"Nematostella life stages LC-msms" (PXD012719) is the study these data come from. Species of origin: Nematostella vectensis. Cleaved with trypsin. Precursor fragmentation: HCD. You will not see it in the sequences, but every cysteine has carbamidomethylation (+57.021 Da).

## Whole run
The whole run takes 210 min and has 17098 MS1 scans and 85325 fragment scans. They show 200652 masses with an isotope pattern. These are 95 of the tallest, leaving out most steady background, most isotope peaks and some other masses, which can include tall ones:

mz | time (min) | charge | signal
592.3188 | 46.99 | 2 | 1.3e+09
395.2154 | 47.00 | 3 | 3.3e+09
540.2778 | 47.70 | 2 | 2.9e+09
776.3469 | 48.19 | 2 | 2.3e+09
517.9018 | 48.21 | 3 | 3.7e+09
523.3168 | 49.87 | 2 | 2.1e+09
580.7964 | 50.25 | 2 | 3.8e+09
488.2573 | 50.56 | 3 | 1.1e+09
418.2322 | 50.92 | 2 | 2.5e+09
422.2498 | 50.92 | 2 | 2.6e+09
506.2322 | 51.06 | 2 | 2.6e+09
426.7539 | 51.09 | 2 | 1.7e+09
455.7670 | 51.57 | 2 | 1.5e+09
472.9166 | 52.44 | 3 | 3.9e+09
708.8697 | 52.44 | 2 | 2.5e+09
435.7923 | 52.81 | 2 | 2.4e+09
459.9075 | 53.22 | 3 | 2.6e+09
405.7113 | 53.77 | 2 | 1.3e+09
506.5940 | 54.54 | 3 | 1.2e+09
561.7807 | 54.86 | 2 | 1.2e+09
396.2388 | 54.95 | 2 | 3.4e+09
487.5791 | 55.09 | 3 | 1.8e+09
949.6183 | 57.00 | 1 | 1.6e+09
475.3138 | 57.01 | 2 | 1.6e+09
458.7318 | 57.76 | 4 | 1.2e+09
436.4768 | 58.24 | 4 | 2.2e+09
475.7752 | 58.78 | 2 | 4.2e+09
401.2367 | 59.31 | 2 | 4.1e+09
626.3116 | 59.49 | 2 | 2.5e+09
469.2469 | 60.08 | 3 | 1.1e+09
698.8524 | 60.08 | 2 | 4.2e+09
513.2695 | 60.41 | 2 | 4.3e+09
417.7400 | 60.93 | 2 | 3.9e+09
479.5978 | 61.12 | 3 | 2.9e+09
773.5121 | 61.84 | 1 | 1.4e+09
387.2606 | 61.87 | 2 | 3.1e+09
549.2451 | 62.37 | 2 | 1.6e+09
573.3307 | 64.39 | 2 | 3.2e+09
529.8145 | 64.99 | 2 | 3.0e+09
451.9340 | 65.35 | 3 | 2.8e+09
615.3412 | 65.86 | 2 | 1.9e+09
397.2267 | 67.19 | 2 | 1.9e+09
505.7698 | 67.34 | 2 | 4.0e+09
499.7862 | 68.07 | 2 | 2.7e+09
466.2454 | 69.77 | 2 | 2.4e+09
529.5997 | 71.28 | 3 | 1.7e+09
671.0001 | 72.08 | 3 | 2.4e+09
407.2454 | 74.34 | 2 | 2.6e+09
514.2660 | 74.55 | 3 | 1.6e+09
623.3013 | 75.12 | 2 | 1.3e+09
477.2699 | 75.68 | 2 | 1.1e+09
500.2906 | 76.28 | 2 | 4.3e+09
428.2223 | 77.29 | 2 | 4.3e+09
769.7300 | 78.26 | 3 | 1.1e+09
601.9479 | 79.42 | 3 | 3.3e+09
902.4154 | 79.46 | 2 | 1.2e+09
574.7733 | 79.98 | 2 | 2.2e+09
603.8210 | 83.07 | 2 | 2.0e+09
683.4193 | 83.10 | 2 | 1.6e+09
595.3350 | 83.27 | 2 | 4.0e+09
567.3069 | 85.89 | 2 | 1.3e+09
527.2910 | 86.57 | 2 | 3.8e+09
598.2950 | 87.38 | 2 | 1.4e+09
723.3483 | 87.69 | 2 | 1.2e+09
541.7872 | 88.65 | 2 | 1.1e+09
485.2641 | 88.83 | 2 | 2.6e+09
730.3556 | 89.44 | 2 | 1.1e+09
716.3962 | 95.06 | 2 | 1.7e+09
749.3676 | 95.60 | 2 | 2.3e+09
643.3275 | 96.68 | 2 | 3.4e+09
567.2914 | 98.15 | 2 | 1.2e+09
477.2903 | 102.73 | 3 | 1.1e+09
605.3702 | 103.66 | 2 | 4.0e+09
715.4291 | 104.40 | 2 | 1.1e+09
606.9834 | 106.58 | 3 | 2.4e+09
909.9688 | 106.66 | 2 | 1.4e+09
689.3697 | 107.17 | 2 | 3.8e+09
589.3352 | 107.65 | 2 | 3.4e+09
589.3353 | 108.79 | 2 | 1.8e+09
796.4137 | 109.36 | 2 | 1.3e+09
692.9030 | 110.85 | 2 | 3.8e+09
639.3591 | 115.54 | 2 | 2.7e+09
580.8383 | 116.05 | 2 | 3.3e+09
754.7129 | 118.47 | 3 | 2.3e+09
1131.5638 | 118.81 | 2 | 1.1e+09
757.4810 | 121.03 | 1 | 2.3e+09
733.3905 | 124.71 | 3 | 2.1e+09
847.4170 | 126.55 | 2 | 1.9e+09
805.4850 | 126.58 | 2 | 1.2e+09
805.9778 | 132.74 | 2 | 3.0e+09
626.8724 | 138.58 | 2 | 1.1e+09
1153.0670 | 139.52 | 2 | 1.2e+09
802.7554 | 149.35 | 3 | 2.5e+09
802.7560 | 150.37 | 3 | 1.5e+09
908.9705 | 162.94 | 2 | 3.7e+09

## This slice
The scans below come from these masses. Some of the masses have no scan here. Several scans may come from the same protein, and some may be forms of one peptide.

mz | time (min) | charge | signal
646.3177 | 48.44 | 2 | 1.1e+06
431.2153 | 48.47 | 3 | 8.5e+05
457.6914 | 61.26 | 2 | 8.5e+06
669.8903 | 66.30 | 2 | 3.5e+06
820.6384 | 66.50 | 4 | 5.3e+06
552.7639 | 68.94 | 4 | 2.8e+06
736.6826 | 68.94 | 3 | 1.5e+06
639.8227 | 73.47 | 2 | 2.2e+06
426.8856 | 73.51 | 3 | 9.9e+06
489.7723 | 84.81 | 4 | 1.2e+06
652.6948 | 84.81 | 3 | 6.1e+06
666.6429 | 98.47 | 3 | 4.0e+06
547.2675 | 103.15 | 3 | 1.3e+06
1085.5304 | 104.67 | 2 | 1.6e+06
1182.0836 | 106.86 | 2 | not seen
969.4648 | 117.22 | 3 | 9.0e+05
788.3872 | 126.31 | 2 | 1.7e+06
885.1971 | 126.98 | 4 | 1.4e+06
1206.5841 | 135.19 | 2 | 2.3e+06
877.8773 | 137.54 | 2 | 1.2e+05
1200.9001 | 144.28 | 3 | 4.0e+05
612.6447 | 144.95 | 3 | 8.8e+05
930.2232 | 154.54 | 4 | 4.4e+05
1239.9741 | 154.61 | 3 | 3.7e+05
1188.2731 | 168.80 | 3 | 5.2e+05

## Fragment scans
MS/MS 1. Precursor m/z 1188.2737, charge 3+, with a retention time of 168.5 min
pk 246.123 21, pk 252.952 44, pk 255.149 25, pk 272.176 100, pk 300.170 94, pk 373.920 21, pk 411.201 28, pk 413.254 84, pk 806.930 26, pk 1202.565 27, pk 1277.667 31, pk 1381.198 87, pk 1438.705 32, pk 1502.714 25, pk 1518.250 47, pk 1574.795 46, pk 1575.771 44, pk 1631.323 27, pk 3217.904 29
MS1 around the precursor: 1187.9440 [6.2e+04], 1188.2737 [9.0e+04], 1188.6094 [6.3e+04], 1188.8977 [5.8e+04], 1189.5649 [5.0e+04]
Labelled peaks:
y_11: 1277.67
y_24++: 1381.20
y_26++ +CN: 1518.25
y_27++ +L: 1574.80
y_28++ +L: 1631.32
b_2 +WL: 300.17
b_3 +L: 413.25
a_2: 272.18
Proposed peptides:
1. WLLLCNPGLSDLICEKIEESWITNLSDLTK picked at isotope +2 (0.60)
Protein: Alpha-1,4 glucan phosphorylase (NEMVEDRAFT_v1g246875, A7SR65), if the peptide is right

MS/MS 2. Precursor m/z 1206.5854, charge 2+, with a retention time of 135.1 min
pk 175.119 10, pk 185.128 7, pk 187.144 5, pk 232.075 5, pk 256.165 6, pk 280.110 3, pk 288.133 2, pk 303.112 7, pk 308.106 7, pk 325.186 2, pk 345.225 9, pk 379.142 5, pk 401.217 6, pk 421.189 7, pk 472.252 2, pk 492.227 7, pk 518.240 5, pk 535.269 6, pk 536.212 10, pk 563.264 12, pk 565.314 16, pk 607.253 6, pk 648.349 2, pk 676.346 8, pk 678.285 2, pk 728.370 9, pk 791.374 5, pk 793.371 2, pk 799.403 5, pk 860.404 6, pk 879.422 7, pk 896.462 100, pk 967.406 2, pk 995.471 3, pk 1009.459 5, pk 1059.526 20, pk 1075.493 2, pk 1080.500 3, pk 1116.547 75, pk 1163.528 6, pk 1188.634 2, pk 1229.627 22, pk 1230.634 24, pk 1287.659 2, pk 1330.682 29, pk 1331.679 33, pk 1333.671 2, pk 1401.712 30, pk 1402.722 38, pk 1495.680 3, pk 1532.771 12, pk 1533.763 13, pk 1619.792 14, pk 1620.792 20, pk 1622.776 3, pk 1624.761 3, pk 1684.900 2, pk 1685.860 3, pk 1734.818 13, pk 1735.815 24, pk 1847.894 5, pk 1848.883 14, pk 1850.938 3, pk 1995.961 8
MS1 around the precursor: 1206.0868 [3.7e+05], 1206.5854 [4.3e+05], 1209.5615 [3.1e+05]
Labelled peaks:
y_1 +R: 175.12
y_3 +GI: 345.23
y_5 +GY: 565.31
y_6 +Y: 728.37
y_7 +A: 799.40
y_8 +P: 896.46
y_9 +Y: 1059.53
y_10 +G: 1116.55
y_11 +L: 1229.63
y_12 +T: 1330.68
y_13 +A: 1401.71
y_14 +M: 1532.77
y_15 +S: 1619.79
y_16 +D: 1734.82
y_17 +L: 1847.89
b_2 +LA: 185.13
b_3 +A: 256.17
b_5 +CF: 563.26
b_6 +L: 676.35
b_7 +D: 791.37
b_9 +SM: 1009.46
b_10 +A: 1080.50
b_8-H2O: 860.40
b_11-H2O: 1163.53
a_5: 535.27
a_6: 648.35
int. AC: 232.08
int. CF-CO: 280.11
int. AAC: 303.11
int. CF: 308.11
int. ACF: 379.14
int. CFL: 421.19
int. ACFL: 492.23
y_11 isotope: 1230.63
y_12 isotope: 1331.68
y_13 isotope: 1402.72
y_14 isotope: 1533.76
y_15 isotope: 1620.79
y_16 isotope: 1735.82
y_17 isotope: 1848.88
Proposed peptides:
1. LAACFLDSMATLGYPAYGYGIR picked at isotope +2 (0.99)
Protein: Alpha-1,4 glucan phosphorylase (NEMVEDRAFT_v1g246875, A7SR65)

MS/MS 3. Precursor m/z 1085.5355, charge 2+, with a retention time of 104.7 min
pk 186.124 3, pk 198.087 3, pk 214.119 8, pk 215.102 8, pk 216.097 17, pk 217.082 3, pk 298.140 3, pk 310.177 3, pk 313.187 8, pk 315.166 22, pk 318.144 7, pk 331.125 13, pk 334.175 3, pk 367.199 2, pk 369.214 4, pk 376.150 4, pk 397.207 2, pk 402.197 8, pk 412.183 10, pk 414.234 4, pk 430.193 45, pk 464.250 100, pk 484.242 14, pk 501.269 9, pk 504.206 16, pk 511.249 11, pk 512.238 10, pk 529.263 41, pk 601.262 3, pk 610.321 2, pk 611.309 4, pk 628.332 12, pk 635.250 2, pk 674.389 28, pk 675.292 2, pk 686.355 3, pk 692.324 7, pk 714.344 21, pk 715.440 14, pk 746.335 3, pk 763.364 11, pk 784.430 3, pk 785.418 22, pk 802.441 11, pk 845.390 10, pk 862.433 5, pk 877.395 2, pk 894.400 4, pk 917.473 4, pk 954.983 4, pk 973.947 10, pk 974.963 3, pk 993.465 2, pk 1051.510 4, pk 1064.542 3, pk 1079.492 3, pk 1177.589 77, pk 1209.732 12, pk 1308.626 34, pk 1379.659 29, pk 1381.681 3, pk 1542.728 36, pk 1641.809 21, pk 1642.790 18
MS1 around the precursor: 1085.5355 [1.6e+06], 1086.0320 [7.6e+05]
Labelled peaks:
y_2 +YK: 310.18
y_3 +G: 367.20
y_4 +P: 464.25
y_6 +PI: 674.39
y_7 +Q: 802.44
y_8 +D: 917.47
y_10 +PY: 1177.59
y_11 +M: 1308.63
y_12 +A: 1379.66
y_13 +Y: 1542.73
y_14 +V: 1641.81
b_2 +VD: 215.10
b_4 +TN: 430.19
b_5 +V: 529.26
b_6 +V: 628.33
b_8 +YA: 862.43
b_9 +M: 993.47
y_7-NH3: 785.42
y_13-NH3++: 763.36
b_3-H2O: 298.14
b_4-H2O: 412.18
b_5-H2O: 511.25
b_5-NH3: 512.24
b_6-H2O: 610.32
b_6-NH3: 611.31
a_4: 402.20
a_5: 501.27
int. NV-CO: 186.12
int. TN-H2O: 198.09
int. NV: 214.12
int. TN: 216.10
int. DT: 217.08
int. NVV: 313.19
int. TNV: 315.17
int. PGY: 318.14
int. DTN: 331.13
int. VYA: 334.18
int. PYD: 376.15
int. TNVV: 414.23
int. PYDQ: 504.21
int. PYDQP: 601.26
int. PYDQPI: 714.34
Proposed peptides:
1. VDTNVVYAMPYDQPIPGYK (0.99)
Protein: Alpha-1,4 glucan phosphorylase (NEMVEDRAFT_v1g246875, A7SR65)

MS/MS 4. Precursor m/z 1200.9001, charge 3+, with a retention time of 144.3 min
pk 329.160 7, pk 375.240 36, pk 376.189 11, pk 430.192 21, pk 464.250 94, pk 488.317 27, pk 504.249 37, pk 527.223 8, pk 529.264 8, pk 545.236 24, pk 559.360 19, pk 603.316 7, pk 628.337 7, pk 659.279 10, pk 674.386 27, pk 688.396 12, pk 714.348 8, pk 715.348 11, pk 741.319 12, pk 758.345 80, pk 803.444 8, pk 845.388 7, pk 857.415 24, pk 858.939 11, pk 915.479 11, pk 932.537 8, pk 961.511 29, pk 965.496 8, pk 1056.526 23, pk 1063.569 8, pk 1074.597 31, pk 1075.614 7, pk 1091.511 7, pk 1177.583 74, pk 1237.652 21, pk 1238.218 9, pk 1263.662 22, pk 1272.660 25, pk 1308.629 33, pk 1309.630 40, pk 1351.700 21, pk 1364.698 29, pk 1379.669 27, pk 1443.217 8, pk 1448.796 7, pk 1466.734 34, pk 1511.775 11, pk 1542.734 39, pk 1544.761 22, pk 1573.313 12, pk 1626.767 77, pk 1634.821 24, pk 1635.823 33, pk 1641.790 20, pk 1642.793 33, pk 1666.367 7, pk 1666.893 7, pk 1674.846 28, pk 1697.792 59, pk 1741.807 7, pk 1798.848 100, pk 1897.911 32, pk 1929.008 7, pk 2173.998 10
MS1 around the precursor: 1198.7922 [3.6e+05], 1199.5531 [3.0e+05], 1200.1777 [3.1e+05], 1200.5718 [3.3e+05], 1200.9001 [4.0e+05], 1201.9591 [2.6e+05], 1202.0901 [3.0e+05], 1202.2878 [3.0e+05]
Labelled peaks:
y_4: 464.25
y_6 +PI: 674.39
y_10: 1177.58
y_11 +M: 1308.63
y_12 +A: 1379.67
y_13 +Y: 1542.73
y_14 +V: 1641.79
b_12++: 715.35
b_14-NH3: 1626.77
int. PYDQPI: 714.35
y_11 isotope: 1309.63
y_14 isotope: 1642.79
Proposed peptides:
1. QESDKDGIQNKWVDTN[+0.9840]VVYAMPYDQPIPGYK picked at isotope +1 (0.50)
2. QESDKDGIQN[+0.9840]KWVDTNVVYAMPYDQPIPGYK picked at isotope +1 (0.20)
3. QESDKDGIQNKWVDTNVVYAMPYDQPIPGYK picked at isotope +2 (0.10)
Protein: Alpha-1,4 glucan phosphorylase (NEMVEDRAFT_v1g246875, A7SR65)

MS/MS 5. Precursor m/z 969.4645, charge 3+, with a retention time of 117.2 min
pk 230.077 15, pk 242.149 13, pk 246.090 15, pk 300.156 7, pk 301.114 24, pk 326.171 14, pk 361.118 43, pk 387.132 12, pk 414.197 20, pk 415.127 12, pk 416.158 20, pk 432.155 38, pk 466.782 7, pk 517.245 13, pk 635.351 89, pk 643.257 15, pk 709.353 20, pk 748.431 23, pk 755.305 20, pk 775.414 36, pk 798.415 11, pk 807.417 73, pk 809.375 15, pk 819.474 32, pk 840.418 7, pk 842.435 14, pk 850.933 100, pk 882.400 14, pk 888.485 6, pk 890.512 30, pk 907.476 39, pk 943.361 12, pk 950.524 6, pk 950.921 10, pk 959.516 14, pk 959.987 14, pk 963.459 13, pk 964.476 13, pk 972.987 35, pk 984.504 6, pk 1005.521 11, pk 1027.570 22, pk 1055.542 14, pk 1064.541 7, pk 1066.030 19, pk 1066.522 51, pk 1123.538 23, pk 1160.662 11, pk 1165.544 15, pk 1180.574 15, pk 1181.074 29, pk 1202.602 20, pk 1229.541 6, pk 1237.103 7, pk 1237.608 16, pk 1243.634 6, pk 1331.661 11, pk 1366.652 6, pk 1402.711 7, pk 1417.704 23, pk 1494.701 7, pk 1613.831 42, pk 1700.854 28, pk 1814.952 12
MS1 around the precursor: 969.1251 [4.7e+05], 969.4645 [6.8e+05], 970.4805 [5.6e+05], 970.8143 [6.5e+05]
Labelled peaks:
y_5: 635.35
y_6 +L: 748.43
y_7 +A: 819.47
y_8 +A: 890.51
y_9 +H: 1027.57
y_11 +SE: 1243.63
y_13 +SS: 1417.70
y_13++: 709.35
y_15 +PV: 1613.83
y_15++: 807.42
y_16 +S: 1700.85
y_16++: 850.93
y_17++ +I: 907.48
y_18++ +M: 972.99
y_19++ +W: 1066.03
y_20++ +D: 1123.54
y_21++ +N: 1180.57
y_22++ +L: 1237.10
b_2 +MN: 246.09
b_3 +D: 361.12
b_4 +A: 432.16
y_15-H2O++: 798.42
y_16-NH3++: 842.44
y_18-NH3++: 964.48
b_4-NH3: 415.13
b_8-NH3: 943.36
int. ND: 230.08
int. DAL: 300.16
int. NDA: 301.11
int. NDAL: 414.20
int. NDW: 416.16
y_21++ isotope: 1181.07
y_22++ isotope: 1237.61
Proposed peptides:
1. MNDALNDWMISPVSSSEHAALPSYIR picked at isotope +2 (0.98)
Protein: Uncharacterized protein (NEMVEDRAFT_v1g203288, A7RWQ1)

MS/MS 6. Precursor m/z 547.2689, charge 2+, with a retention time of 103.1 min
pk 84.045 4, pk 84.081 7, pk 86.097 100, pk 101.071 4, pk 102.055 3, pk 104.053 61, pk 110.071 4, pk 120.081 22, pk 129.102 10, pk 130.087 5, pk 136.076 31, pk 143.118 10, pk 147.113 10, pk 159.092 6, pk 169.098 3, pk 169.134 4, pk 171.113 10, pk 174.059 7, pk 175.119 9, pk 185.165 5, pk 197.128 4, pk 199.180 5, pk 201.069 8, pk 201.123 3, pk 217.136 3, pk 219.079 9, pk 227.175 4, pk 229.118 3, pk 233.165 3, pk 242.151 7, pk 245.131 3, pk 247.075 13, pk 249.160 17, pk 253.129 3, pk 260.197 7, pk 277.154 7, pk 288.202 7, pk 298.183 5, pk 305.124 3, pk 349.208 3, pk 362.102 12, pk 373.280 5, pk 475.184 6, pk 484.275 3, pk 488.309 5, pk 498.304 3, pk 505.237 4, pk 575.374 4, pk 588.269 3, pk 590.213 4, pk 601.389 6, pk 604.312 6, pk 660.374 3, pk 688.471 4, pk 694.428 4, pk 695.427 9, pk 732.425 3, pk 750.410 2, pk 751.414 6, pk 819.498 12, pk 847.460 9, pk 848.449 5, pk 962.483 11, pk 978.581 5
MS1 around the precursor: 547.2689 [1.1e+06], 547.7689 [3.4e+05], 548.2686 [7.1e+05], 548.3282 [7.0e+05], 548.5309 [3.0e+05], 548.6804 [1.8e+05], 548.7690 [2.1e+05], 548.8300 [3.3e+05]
Labelled peaks:
y_1 +R: 175.12
y_2 +L: 288.20
y_8: 847.46
y_9 +D: 962.48
b_2 +MD: 247.08
y_4-NH3: 498.30
a_2: 219.08
imm Q-NH3: 84.05
imm L/I: 86.10
imm Q: 101.07
imm M: 104.05
Proposed peptides:
1. MDGSTSVQLR (0.40)
Protein: Transcriptional regulator ATRX homolog (NEMVEDRAFT_v1g94894, A7RVR6), if the peptide is right

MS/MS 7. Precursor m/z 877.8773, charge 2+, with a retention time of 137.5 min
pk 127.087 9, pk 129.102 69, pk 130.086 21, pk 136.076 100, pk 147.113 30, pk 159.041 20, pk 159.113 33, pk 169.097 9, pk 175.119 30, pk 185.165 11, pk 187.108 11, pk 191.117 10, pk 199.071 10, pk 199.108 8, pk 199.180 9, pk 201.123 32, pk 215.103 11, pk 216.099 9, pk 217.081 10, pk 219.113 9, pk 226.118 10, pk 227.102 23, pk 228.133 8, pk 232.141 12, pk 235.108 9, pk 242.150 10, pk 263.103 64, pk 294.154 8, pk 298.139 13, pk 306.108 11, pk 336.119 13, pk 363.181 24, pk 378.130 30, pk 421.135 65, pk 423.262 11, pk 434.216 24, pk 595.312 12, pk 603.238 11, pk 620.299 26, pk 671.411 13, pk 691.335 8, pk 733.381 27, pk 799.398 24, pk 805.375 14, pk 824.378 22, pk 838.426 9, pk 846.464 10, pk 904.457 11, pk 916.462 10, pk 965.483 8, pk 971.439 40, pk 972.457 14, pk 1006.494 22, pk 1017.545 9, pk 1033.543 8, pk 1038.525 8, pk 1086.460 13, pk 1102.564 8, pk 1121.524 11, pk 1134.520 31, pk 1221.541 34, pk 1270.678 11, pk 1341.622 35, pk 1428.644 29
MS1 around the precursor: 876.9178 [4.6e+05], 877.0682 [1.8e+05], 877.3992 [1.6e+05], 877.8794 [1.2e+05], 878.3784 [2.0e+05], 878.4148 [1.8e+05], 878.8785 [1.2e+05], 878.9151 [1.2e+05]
Labelled peaks:
y_1 +K: 147.11
y_3 +YI: 423.26
y_5 +GD: 595.31
y_7 +ND: 824.38
y_8 +F: 971.44
y_9 +Y: 1134.52
y_10 +S: 1221.54
b_1 +[+43.0058]-D: 159.04
b_2 +F: 306.11
b_3 +D: 421.14
y_1-H2O: 129.10
y_1-NH3: 130.09
b_5-H2O: 603.24
int. GDY: 336.12
imm Y: 136.08
Proposed peptides:
1. [+43.0058]-DFDLSYFNDGDYIK (0.85)
Protein: Alpha-1,4 glucan phosphorylase (NEMVEDRAFT_v1g246875, A7SR65)

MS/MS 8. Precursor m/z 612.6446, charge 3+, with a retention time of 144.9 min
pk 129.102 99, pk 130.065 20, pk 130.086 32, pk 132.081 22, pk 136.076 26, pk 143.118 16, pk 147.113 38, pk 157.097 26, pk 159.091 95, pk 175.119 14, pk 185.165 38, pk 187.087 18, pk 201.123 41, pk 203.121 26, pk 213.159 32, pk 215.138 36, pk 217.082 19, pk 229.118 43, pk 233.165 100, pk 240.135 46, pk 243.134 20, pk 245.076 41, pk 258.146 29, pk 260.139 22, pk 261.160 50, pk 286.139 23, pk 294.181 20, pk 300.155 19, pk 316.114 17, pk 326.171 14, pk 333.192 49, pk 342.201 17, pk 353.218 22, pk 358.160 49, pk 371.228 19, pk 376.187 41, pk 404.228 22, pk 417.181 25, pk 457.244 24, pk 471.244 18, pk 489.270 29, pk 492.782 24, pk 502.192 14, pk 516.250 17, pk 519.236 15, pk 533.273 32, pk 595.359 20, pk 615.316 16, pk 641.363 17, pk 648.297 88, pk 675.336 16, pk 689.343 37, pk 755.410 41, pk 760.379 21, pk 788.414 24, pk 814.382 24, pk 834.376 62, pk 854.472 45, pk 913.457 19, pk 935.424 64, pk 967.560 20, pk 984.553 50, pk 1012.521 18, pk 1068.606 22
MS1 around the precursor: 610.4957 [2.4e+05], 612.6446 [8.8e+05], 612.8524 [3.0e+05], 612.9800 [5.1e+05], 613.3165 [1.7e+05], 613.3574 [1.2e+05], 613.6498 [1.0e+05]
Labelled peaks:
y_1 +K: 147.11
y_2 +W: 333.19
y_3 +A: 404.23
y_4 +E: 533.27
y_5 +D: 648.30
y_6 +W: 834.38
y_7 +T: 935.42
b_2 +IF: 261.16
b_4 +LD: 489.27
b_7 +LEG: 788.41
y_1-H2O: 129.10
y_1-NH3: 130.09
y_4-NH3: 516.25
a_2: 233.17
int. LEG: 300.16
int. DEA: 316.11
int. LDL: 342.20
int. DLE: 358.16
int. FLD: 376.19
int. LDLE: 471.24
int. WDEA: 502.19
imm W: 159.09
Proposed peptides:
1. IFLDLEGLTWDEAWK (0.99)
Protein: Alpha-1,4 glucan phosphorylase (NEMVEDRAFT_v1g246875, A7SR65)

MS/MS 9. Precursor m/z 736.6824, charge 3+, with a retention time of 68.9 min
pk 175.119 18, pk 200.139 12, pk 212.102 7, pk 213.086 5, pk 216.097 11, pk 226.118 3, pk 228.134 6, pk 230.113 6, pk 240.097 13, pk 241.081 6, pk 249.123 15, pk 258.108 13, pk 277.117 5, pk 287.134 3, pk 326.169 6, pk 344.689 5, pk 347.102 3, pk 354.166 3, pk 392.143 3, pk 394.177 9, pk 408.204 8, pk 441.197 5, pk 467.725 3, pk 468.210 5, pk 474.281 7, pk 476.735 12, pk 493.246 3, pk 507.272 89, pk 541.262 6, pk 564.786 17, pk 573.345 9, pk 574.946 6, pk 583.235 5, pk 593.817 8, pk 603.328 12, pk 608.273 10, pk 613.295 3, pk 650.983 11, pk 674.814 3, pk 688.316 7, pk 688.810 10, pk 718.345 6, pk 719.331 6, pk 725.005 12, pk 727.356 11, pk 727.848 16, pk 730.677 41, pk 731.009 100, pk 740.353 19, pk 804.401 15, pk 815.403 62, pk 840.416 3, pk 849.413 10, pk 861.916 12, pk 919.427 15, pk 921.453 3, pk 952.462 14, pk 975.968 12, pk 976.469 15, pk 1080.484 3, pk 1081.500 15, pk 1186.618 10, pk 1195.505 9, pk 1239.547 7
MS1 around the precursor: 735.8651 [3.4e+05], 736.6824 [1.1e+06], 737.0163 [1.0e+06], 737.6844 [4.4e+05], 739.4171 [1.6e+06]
Labelled peaks:
y_1 +R: 175.12
y_3 +WL: 474.28
y_4 +E: 603.33
y_5 +D: 718.35
y_6 +P: 815.40
y_6++: 408.20
y_7 +H: 952.46
y_7++: 476.74
y_8 +E: 1081.50
y_8++: 541.26
y_12++: 740.35
y_13++ +K: 804.40
y_14++ +D: 861.92
y_15++ +D: 919.43
y_16++ +I: 975.97
y_16+++: 650.98
b_2 +QE: 258.11
y_7-H2O++: 467.73
b_2-H2O: 240.10
b_2-NH3: 241.08
b_3-NH3: 354.17
b_4-H2O: 468.21
b_5-H2O: 583.24
b_11-NH3: 1239.55
b_12-H2O++: 688.32
b_12-NH3++: 688.81
a_2: 230.11
parent-H2O+++: 730.68
parent-NH3+++: 731.01
int. QV-CO: 200.14
int. PD: 213.09
int. QV: 228.13
y_16++ isotope: 976.47
Proposed peptides:
1. QEIDDKGNQVEHPDEWLR (0.99)
Protein: Alpha-1,4 glucan phosphorylase (NEMVEDRAFT_v1g246875, A7SR65)

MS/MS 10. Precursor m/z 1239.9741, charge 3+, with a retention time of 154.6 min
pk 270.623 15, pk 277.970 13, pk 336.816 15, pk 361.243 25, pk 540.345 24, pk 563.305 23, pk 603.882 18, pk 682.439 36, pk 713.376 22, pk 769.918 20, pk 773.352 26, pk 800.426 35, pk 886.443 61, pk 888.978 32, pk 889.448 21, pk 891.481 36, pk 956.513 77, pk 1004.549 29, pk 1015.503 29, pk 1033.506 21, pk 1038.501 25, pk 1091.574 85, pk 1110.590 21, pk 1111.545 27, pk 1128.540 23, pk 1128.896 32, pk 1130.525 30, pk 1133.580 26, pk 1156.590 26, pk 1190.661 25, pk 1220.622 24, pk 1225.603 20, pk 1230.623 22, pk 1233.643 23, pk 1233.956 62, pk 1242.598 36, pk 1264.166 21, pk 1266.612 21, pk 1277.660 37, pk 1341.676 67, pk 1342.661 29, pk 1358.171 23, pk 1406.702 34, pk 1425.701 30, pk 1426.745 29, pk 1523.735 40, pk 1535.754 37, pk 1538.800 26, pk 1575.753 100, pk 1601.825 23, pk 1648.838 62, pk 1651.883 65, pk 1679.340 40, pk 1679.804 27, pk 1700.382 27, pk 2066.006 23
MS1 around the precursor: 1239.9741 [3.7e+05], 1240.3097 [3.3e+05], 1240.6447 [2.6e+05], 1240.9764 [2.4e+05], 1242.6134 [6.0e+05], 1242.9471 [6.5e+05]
Labelled peaks:
y_3 +LTK: 361.24
y_5 +SD: 563.31
y_8 +TNL: 891.48
y_9 +I: 1004.55
y_10 +W: 1190.66
y_11 +S: 1277.66
y_12 +E: 1406.70
y_13 +E: 1535.75
y_14 +I: 1648.84
y_15++ +K: 888.98
y_17 +CE: 2066.01
y_17++: 1033.51
b_5: 682.44
b_7 +CN: 956.51
b_9 +PG: 1110.59
b_12++ +LSD: 713.38
b_13 +L: 1538.80
b_13++: 769.92
b_14 +I: 1651.88
b_18++: 1091.57
b_20++ +EE: 1220.62
y_29-NH3++: 1679.34
parent-H2O+++: 1233.64
parent-NH3+++: 1233.96
Proposed peptides:
1. RWLLLCNPGLSDLICEKIEESWITNLSDLTK picked at isotope +1 (0.99)
Protein: Alpha-1,4 glucan phosphorylase (NEMVEDRAFT_v1g246875, A7SR65)

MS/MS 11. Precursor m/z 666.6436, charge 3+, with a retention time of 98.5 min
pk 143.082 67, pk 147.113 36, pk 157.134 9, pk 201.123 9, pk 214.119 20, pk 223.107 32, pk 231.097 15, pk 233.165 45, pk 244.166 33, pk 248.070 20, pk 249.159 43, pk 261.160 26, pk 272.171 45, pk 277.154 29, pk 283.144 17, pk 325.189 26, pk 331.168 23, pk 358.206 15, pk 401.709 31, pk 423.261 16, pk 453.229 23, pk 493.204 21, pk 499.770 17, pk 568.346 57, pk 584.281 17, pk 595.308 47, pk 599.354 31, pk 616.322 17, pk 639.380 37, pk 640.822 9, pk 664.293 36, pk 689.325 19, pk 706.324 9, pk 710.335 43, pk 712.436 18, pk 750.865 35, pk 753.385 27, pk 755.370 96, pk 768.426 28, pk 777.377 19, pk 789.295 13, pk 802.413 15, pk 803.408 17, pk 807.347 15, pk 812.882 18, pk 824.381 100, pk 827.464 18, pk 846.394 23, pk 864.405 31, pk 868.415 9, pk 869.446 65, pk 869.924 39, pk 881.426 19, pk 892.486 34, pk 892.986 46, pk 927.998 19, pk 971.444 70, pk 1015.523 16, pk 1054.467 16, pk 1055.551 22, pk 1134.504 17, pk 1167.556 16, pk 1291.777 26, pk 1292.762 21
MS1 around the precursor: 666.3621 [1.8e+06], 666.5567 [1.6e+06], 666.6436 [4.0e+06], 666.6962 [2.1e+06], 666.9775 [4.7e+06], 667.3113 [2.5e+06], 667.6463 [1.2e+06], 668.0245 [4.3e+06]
Against scan 7, this peptide measures about 243.17 Da heavier. Shared peaks include scan 7's y_1, y_3, y_5, y_7, y_8 and y_9. Moved by the same mass: scan 7's b_3 to 664.29 (b_6 here).
Labelled peaks:
y_1 +K: 147.11
y_3 +YI: 423.26
y_5 +GD: 595.31
y_6 +D: 710.34
y_7 +N: 824.38
y_8 +F: 971.44
y_9 +Y: 1134.50
b_6: 664.29
b_7 +L: 777.38
b_8 +S: 864.41
y_7-NH3: 807.35
b_8-H2O: 846.39
Proposed peptides:
1. ASKDFDLSYFNDGDYIK (0.99)
Protein: Alpha-1,4 glucan phosphorylase (NEMVEDRAFT_v1g246875, A7SR65)

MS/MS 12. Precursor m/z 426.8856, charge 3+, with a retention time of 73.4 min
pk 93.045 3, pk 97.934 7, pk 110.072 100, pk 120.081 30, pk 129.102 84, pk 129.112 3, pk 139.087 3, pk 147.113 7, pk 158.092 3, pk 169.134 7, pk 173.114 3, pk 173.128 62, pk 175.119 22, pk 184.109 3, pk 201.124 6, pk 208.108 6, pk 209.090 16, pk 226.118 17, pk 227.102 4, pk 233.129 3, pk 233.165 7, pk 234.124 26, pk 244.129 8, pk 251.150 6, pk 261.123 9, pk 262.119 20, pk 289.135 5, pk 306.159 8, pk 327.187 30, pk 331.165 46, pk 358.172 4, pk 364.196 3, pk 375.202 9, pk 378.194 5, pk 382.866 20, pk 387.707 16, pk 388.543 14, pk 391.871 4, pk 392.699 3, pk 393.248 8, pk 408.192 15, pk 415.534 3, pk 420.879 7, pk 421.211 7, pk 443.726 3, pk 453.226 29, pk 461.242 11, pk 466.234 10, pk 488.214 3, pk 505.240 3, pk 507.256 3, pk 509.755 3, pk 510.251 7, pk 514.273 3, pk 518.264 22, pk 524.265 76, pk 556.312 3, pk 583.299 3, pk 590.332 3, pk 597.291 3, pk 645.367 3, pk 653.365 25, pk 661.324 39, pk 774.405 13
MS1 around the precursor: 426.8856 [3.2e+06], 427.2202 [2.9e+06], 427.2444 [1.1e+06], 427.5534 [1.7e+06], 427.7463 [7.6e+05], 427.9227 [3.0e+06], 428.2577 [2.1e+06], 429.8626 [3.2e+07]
Labelled peaks:
y_1 +R: 175.12
y_2 +M: 306.16
y_3 +F: 453.23
y_4 +A: 524.27
y_5 +H: 661.32
y_5++: 331.17
y_6 +L: 774.41
y_6++: 387.71
y_7++ +F: 461.24
y_8++ +N: 518.26
y_9+++ +K: 388.54
b_2 +DK: 244.13
b_3 +N: 358.17
b_4 +F: 505.24
b_6++ +LH: 378.19
y_1-NH3: 158.09
y_2-NH3: 289.14
y_8-NH3++: 509.76
b_2-H2O: 226.12
b_2-NH3: 227.10
b_4-NH3: 488.21
parent-H2O+++: 420.88
parent-NH3+++: 421.21
int. NF-CO: 234.12
int. LH: 251.15
int. NF: 262.12
int. NFL: 375.20
imm H: 110.07
imm F: 120.08
imm R: 129.11
Proposed peptides:
1. DKNFLHAFMR (0.98)
Protein: Alpha-1,4 glucan phosphorylase (NEMVEDRAFT_v1g246875, A7SR65)

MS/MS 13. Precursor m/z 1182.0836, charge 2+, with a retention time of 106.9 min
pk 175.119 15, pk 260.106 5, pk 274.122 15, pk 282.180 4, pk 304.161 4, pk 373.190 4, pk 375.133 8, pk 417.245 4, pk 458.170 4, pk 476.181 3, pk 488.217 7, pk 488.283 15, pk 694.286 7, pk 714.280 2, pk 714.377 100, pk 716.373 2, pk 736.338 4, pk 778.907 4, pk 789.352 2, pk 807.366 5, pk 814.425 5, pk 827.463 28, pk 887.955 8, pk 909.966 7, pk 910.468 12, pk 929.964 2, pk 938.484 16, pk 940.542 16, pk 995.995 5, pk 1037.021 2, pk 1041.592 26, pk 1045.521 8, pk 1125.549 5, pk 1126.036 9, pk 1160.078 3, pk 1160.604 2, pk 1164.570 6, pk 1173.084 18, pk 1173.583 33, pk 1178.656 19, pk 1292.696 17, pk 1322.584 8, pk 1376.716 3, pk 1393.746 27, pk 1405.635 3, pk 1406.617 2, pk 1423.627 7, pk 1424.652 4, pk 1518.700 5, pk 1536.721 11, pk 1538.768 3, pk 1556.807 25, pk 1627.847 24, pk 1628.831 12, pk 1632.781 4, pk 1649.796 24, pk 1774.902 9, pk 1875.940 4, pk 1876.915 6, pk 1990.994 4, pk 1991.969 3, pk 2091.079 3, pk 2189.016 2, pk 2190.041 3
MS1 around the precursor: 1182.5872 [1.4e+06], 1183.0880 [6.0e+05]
Labelled peaks:
y_1 +R: 175.12
y_2 +E: 304.16
y_3 +L: 417.25
y_4 +A: 488.28
y_6 +PE: 714.38
y_7 +L: 827.46
y_8 +L: 940.54
y_9 +T: 1041.59
y_10 +H: 1178.66
y_11 +N: 1292.70
y_12 +T: 1393.75
y_13 +Y: 1556.81
y_13++: 778.91
y_14 +A: 1627.85
y_14++: 814.43
y_15 +F: 1774.90
y_15++: 887.96
y_16 +T: 1875.94
y_16++: 938.48
y_17 +D: 1990.99
y_17++: 996.00
y_18++ +V: 1045.52
y_19++ +C: 1125.55
b_2 +IC: 274.12
b_3 +V: 373.19
b_4 +D: 488.22
b_6 +TF: 736.34
b_7 +A: 807.37
b_11: 1322.58
b_12 +T: 1423.63
b_13 +L: 1536.72
b_14 +L: 1649.80
y_12-NH3: 1376.72
y_16-NH3++: 929.96
y_18-NH3++: 1037.02
b_7-H2O: 789.35
b_12-H2O: 1405.64
b_12-NH3: 1406.62
b_13-H2O: 1518.70
b_14-NH3: 1632.78
parent-H2O++: 1173.08
parent-NH3++: 1173.58
int. CV: 260.11
int. CVD: 375.13
int. CVDT: 476.18
Proposed peptides:
1. ICVDTFAYTNHTLLPEALER (0.99)
Protein: Alpha-1,4 glucan phosphorylase (NEMVEDRAFT_v1g246875, A7SR65)

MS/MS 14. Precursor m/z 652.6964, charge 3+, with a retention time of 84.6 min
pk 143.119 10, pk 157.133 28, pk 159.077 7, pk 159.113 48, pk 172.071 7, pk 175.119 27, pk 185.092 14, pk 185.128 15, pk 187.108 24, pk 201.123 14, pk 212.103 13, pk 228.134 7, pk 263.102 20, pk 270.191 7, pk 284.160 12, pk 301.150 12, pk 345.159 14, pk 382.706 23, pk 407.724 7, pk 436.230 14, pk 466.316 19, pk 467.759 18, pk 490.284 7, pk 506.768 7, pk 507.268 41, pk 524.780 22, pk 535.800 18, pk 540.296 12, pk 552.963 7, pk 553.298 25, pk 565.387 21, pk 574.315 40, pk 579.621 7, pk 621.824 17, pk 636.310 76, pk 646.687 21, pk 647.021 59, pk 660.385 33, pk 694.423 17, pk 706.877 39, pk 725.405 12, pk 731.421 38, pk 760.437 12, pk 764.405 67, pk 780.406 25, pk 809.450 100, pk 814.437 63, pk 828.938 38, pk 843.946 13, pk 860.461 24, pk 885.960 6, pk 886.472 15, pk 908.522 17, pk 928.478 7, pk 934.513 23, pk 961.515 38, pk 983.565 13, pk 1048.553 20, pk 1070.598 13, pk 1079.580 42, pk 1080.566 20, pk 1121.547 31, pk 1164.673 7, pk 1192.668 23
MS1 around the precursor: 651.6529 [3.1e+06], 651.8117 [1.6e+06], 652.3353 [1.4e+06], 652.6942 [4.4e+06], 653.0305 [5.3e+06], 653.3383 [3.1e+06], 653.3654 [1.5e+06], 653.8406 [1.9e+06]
Labelled peaks:
y_1 +R: 175.12
y_3 +FN: 436.23
y_4 +A: 507.27
y_5 +E: 636.31
y_6 +K: 764.41
y_6++: 382.71
y_8 +GI: 934.51
y_8++: 467.76
y_9 +N: 1048.55
y_9++: 524.78
y_10++ +V: 574.32
y_15++: 843.95
b_2 +RL: 270.19
b_4 +PV: 466.32
b_5 +V: 565.39
b_6 +E: 694.42
b_7 +D: 809.45
b_8 +V: 908.52
b_10 +NG: 1079.58
b_10++: 540.30
b_11 +I: 1192.67
b_13++ +KE: 725.41
y_7-NH3: 860.46
a_11: 1164.67
parent-H2O+++: 646.69
parent-NH3+++: 647.02
int. NG: 172.07
Proposed peptides:
1. RLPVVEDVNGIKEAFNR (0.99)
Protein: Alpha-1,4 glucan phosphorylase (NEMVEDRAFT_v1g246875, A7SR65)

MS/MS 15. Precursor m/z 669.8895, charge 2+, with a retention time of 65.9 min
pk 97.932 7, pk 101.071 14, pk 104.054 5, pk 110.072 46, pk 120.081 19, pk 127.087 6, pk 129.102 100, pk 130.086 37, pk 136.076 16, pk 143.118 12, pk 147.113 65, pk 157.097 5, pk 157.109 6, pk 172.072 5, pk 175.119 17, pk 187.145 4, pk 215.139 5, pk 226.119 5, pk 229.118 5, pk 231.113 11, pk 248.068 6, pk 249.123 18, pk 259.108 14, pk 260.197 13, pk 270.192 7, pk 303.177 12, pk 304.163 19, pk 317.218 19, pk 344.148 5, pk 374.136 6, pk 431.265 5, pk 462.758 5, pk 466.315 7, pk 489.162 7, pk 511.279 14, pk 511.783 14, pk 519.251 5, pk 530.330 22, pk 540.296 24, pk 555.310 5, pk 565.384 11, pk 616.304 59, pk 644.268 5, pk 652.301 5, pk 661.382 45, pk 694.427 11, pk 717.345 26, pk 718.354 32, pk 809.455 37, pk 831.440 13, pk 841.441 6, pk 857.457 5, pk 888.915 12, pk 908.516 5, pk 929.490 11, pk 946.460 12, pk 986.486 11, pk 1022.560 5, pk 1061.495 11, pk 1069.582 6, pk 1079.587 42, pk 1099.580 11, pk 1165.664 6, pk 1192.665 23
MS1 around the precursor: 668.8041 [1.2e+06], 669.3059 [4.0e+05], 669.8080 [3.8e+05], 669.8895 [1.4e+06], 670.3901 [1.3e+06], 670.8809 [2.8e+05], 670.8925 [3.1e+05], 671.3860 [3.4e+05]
Compared with scan 14, the neutral mass is about 617.30 Da lighter. The peaks in common include that scan's b_4, b_5, b_6, b_7, b_8, b_10, b_10++ and b_11. Moved by the same mass: that scan's y_8 to 317.22 (y_3 here).
Labelled peaks:
y_1 +K: 147.11
y_2 +I: 260.20
y_3 +G: 317.22
y_4 +N: 431.27
y_5 +V: 530.33
y_10: 1069.58
b_2 +RL: 270.19
b_4 +PV: 466.32
b_5 +V: 565.38
b_6 +E: 694.43
b_7 +D: 809.46
b_8 +V: 908.52
b_9 +N: 1022.56
b_9++: 511.78
b_10 +G: 1079.59
b_10++: 540.30
b_11 +I: 1192.67
y_1-H2O: 129.10
y_1-NH3: 130.09
y_11-NH3: 1165.66
parent-NH3++: 661.38
int. VED: 344.15
Proposed peptides:
1. RLPVVEDVNGIK (0.99)
Protein: Alpha-1,4 glucan phosphorylase (NEMVEDRAFT_v1g246875, A7SR65)

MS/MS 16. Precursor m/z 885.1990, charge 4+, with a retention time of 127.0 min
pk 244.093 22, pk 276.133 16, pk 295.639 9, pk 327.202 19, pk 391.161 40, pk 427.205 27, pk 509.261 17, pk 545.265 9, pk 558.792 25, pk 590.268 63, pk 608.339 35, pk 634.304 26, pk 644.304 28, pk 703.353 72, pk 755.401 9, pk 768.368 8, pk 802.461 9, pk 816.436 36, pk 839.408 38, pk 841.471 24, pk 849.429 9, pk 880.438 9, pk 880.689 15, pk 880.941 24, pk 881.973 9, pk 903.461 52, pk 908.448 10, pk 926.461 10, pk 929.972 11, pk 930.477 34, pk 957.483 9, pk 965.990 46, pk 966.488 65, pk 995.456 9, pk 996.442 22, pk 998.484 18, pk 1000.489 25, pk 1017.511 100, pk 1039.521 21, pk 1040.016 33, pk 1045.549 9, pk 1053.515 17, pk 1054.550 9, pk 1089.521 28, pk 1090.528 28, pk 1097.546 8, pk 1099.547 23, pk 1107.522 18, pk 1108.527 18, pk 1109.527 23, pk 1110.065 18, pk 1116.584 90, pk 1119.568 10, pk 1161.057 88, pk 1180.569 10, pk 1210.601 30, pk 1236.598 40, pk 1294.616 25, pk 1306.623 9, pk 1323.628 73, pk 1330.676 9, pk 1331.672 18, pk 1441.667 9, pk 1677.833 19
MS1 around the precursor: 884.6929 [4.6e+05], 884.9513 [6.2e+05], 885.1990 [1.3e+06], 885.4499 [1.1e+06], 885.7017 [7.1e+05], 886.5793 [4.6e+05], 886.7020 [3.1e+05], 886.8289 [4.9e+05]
Labelled peaks:
y_3 +HDR: 427.21
y_4 +Y: 590.27
y_4++: 295.64
y_5 +L: 703.35
y_6 +L: 816.44
y_7 +S: 903.46
y_8 +N: 1017.51
y_8++: 509.26
y_9 +V: 1116.58
y_9++: 558.79
y_10++ +V: 608.34
y_11 +D: 1330.68
y_16++: 929.97
b_8: 926.46
b_9 +Y: 1089.52
b_9++: 545.27
b_10 +F: 1236.60
b_11 +S: 1323.63
b_14 +PKE: 1677.83
b_14++: 839.41
b_17++ +PGV: 965.99
b_18++ +F: 1039.52
b_20++ +QD: 1161.06
b_21++ +V: 1210.60
y_8-NH3: 1000.49
y_9-NH3: 1099.55
b_8-H2O: 908.45
b_11-NH3: 1306.62
b_17-NH3++: 957.48
parent-NH3++++: 880.44
int. DQ: 244.09
int. FQ: 276.13
int. FQD: 391.16
int. PGVFQD: 644.30
parent-NH3++++ isotope: 880.69
parent-NH3++++ 2nd isotope: 880.94
y_16++ isotope: 930.48
b_17++ isotope: 966.49
b_18++ isotope: 1040.02
b_9 isotope: 1090.53
y_11 isotope: 1331.67
Proposed peptides:
1. ALDQIRDNYFSPKEPGVFQDVVNSLLYHDR picked at isotope +2 (0.99)
Protein: Alpha-1,4 glucan phosphorylase (NEMVEDRAFT_v1g246875, A7SR65)

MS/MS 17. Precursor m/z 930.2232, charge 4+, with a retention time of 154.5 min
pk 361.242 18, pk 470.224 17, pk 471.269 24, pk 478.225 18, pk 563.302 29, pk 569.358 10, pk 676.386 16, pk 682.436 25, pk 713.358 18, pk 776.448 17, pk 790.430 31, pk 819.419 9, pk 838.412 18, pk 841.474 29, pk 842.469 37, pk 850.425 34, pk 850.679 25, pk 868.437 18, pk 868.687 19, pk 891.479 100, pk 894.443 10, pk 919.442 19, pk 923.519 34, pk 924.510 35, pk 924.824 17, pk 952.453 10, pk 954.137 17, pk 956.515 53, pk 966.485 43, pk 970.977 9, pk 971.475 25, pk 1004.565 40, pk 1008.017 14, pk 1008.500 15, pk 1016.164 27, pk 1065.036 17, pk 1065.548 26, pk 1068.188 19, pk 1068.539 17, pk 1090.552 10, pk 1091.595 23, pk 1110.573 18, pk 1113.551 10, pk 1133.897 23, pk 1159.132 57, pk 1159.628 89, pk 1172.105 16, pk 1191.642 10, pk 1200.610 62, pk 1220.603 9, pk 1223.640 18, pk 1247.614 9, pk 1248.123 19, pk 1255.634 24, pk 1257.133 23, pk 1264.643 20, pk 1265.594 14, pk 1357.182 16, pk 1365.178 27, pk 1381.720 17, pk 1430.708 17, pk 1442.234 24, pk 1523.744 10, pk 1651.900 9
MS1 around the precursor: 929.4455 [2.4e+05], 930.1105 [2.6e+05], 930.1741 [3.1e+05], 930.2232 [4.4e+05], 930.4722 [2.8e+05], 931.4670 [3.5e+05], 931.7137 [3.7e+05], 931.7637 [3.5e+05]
Labelled peaks:
y_3 +LTK: 361.24
y_5 +SD: 563.30
y_6 +L: 676.39
y_7 +N: 790.43
y_8 +T: 891.48
y_9 +I: 1004.57
y_21++: 1247.61
b_4: 569.36
b_5 +L: 682.44
b_6 +C: 842.47
b_7 +N: 956.52
b_9 +PG: 1110.57
b_12++ +LSD: 713.36
b_14 +LI: 1651.90
b_16++ +CE: 970.98
b_18++ +KI: 1091.60
b_20++ +EE: 1220.60
b_22++ +SW: 1357.18
b_21-NH3++: 1255.63
int. PGLSD: 470.22
b_16++ isotope: 971.48
y_21++ isotope: 1248.12
Proposed peptides:
1. RWLLLCNPGLSDLICEKIEESWITNLSDLTK picked at isotope +1 (0.60)
Protein: Alpha-1,4 glucan phosphorylase (NEMVEDRAFT_v1g246875, A7SR65), if the peptide is right

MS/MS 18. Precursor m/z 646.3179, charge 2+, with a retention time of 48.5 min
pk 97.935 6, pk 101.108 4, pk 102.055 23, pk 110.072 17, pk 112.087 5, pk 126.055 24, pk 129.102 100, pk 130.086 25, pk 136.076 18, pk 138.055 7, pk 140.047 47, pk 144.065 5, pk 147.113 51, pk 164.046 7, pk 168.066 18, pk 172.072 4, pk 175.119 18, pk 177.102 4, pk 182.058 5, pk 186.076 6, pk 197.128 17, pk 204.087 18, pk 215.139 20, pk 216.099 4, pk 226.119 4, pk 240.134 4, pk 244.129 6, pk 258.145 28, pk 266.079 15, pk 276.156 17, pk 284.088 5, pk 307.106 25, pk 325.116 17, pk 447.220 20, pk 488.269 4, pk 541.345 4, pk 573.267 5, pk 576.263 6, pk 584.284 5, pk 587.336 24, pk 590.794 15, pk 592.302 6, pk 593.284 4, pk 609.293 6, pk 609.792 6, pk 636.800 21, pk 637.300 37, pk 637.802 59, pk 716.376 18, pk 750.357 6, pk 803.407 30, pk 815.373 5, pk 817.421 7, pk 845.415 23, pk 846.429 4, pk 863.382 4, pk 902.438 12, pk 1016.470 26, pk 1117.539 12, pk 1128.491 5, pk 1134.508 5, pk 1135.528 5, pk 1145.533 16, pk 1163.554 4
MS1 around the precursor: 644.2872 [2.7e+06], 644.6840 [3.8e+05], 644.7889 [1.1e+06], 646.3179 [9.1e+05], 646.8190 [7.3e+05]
Labelled peaks:
y_1 +K: 147.11
y_2 +E: 276.16
y_4 +GN: 447.22
y_5 +E: 576.26
y_10: 1135.53
b_4: 488.27
b_5 +V: 587.34
b_6 +E: 716.38
b_7 +E: 845.42
b_8 +G: 902.44
b_9 +N: 1016.47
b_10 +E: 1145.53
b_10++: 573.27
y_1-H2O: 129.10
y_1-NH3: 130.09
y_2-H2O: 258.15
b_10-NH3: 1128.49
a_7: 817.42
a_10: 1117.54
parent-NH3++: 637.80
imm K: 101.11
imm E: 102.06
imm R-NH3: 112.09
Proposed peptides:
1. RMSLVEEGNEK (0.99)
Protein: Alpha-1,4 glucan phosphorylase (NEMVEDRAFT_v1g246875, A7SR65)

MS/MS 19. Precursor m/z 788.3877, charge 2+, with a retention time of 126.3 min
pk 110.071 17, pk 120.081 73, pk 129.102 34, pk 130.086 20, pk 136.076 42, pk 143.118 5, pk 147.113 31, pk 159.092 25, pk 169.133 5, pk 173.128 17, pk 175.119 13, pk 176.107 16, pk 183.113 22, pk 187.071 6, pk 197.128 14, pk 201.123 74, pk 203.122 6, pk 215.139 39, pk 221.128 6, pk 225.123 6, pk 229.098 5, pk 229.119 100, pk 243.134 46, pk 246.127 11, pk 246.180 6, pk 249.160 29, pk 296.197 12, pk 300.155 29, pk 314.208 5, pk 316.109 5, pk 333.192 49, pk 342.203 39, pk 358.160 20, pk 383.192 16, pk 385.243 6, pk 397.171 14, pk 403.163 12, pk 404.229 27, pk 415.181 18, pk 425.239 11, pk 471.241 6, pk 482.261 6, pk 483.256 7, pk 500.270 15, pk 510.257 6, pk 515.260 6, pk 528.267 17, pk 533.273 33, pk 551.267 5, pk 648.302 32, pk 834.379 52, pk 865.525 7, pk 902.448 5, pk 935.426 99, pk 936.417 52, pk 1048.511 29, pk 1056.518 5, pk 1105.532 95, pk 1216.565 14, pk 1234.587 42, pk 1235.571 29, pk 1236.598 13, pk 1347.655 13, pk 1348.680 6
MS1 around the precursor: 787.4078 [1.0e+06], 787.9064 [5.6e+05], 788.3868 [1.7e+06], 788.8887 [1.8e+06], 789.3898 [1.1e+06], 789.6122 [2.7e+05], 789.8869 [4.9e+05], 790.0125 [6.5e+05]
Relative to scan 8, the neutral mass is about 260.15 Da lighter. Shared peaks include scan 8's y_1, y_2, y_3, y_4, y_5, y_6 and y_7. Moved by the same mass: scan 8's b_4 to 229.12 (b_2 here), b_7 to 528.27 (b_5 here).
Labelled peaks:
y_1 +K: 147.11
y_2 +W: 333.19
y_3 +A: 404.23
y_4 +E: 533.27
y_5 +D: 648.30
y_6 +W: 834.38
y_7 +T: 935.43
y_8 +L: 1048.51
y_9 +G: 1105.53
y_11 +LE: 1347.66
b_2 +LD: 229.12
b_3 +L: 342.20
b_4 +E: 471.24
b_5 +G: 528.27
y_1-H2O: 129.10
y_1-NH3: 130.09
y_4-H2O: 515.26
y_10-H2O: 1216.57
b_5-H2O: 510.26
a_2: 201.12
a_3: 314.21
a_5: 500.27
int. EG: 187.07
int. LT-H2O: 197.13
int. LT: 215.14
int. LE-H2O: 225.12
int. LE: 243.13
int. LEG: 300.16
int. DLE: 358.16
int. TWD: 403.16
int. DLEG: 415.18
imm W: 159.09
Proposed peptides:
1. LDLEGLTWDEAWK (0.99)
Protein: Alpha-1,4 glucan phosphorylase (NEMVEDRAFT_v1g246875, A7SR65)

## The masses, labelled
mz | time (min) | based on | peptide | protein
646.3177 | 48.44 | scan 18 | RMSLVEEGNEK | Alpha-1,4 glucan phosphorylase (A7SR65)
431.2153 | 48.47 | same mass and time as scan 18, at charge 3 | RMSLVEEGNEK | Alpha-1,4 glucan phosphorylase (A7SR65)
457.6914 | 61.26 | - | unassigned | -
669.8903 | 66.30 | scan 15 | RLPVVEDVNGIK | Alpha-1,4 glucan phosphorylase (A7SR65)
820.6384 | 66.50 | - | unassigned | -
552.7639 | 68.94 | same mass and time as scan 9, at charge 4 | QEIDDKGNQVEHPDEWLR | Alpha-1,4 glucan phosphorylase (A7SR65)
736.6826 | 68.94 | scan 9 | QEIDDKGNQVEHPDEWLR | Alpha-1,4 glucan phosphorylase (A7SR65)
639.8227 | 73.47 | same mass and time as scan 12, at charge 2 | DKNFLHAFMR | Alpha-1,4 glucan phosphorylase (A7SR65)
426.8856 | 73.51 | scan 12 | DKNFLHAFMR | Alpha-1,4 glucan phosphorylase (A7SR65)
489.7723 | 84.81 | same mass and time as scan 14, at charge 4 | RLPVVEDVNGIKEAFNR | Alpha-1,4 glucan phosphorylase (A7SR65)
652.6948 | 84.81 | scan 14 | RLPVVEDVNGIKEAFNR | Alpha-1,4 glucan phosphorylase (A7SR65)
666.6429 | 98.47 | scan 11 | ASKDFDLSYFNDGDYIK | Alpha-1,4 glucan phosphorylase (A7SR65)
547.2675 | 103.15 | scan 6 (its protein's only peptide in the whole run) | MDGSTSVQLR (only a guess) | Transcriptional regulator ATRX homolog (A7RVR6), if the peptide is right (rests on one peptide)
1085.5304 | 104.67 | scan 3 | VDTNVVYAMPYDQPIPGYK | Alpha-1,4 glucan phosphorylase (A7SR65)
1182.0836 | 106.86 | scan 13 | ICVDTFAYTNHTLLPEALER | Alpha-1,4 glucan phosphorylase (A7SR65)
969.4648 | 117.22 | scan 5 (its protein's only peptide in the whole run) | MNDALNDWMISPVSSSEHAALPSYIR picked at isotope +2 | Uncharacterized protein (A7RWQ1) (rests on one peptide)
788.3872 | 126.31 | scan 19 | LDLEGLTWDEAWK | Alpha-1,4 glucan phosphorylase (A7SR65)
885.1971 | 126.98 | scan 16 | ALDQIRDNYFSPKEPGVFQDVVNSLLYHDR picked at isotope +2 | Alpha-1,4 glucan phosphorylase (A7SR65)
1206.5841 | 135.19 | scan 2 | LAACFLDSMATLGYPAYGYGIR picked at isotope +2 | Alpha-1,4 glucan phosphorylase (A7SR65)
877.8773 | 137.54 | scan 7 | [+43.0058]-DFDLSYFNDGDYIK | Alpha-1,4 glucan phosphorylase (A7SR65)
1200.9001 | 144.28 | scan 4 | QESDKDGIQNKWVDTN[+0.9840]VVYAMPYDQPIPGYK picked at isotope +1 (uncertain) | Alpha-1,4 glucan phosphorylase (A7SR65)
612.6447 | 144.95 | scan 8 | IFLDLEGLTWDEAWK | Alpha-1,4 glucan phosphorylase (A7SR65)
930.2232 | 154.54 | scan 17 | RWLLLCNPGLSDLICEKIEESWITNLSDLTK picked at isotope +1 (uncertain) | Alpha-1,4 glucan phosphorylase (A7SR65), if the peptide is right
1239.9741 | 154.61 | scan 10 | RWLLLCNPGLSDLICEKIEESWITNLSDLTK picked at isotope +1 | Alpha-1,4 glucan phosphorylase (A7SR65)
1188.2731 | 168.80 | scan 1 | WLLLCNPGLSDLICEKIEESWITNLSDLTK picked at isotope +2 (uncertain) | Alpha-1,4 glucan phosphorylase (A7SR65), if the peptide is right

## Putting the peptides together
- Scans 2, 3, 4, 7, 8, 9, 10, 11, 12, 13, 14, 15, 16, 18 and 19: 15 peptides of Alpha-1,4 glucan phosphorylase (NEMVEDRAFT_v1g246875, A7SR65). These scans cover residues 19-35, 141-162, 170-187, 209-239, 253-269, 357-391, 432-442, 477-507, 514-523 and 693-722 of its 796 residues. Scans 1 and 17 may belong here too.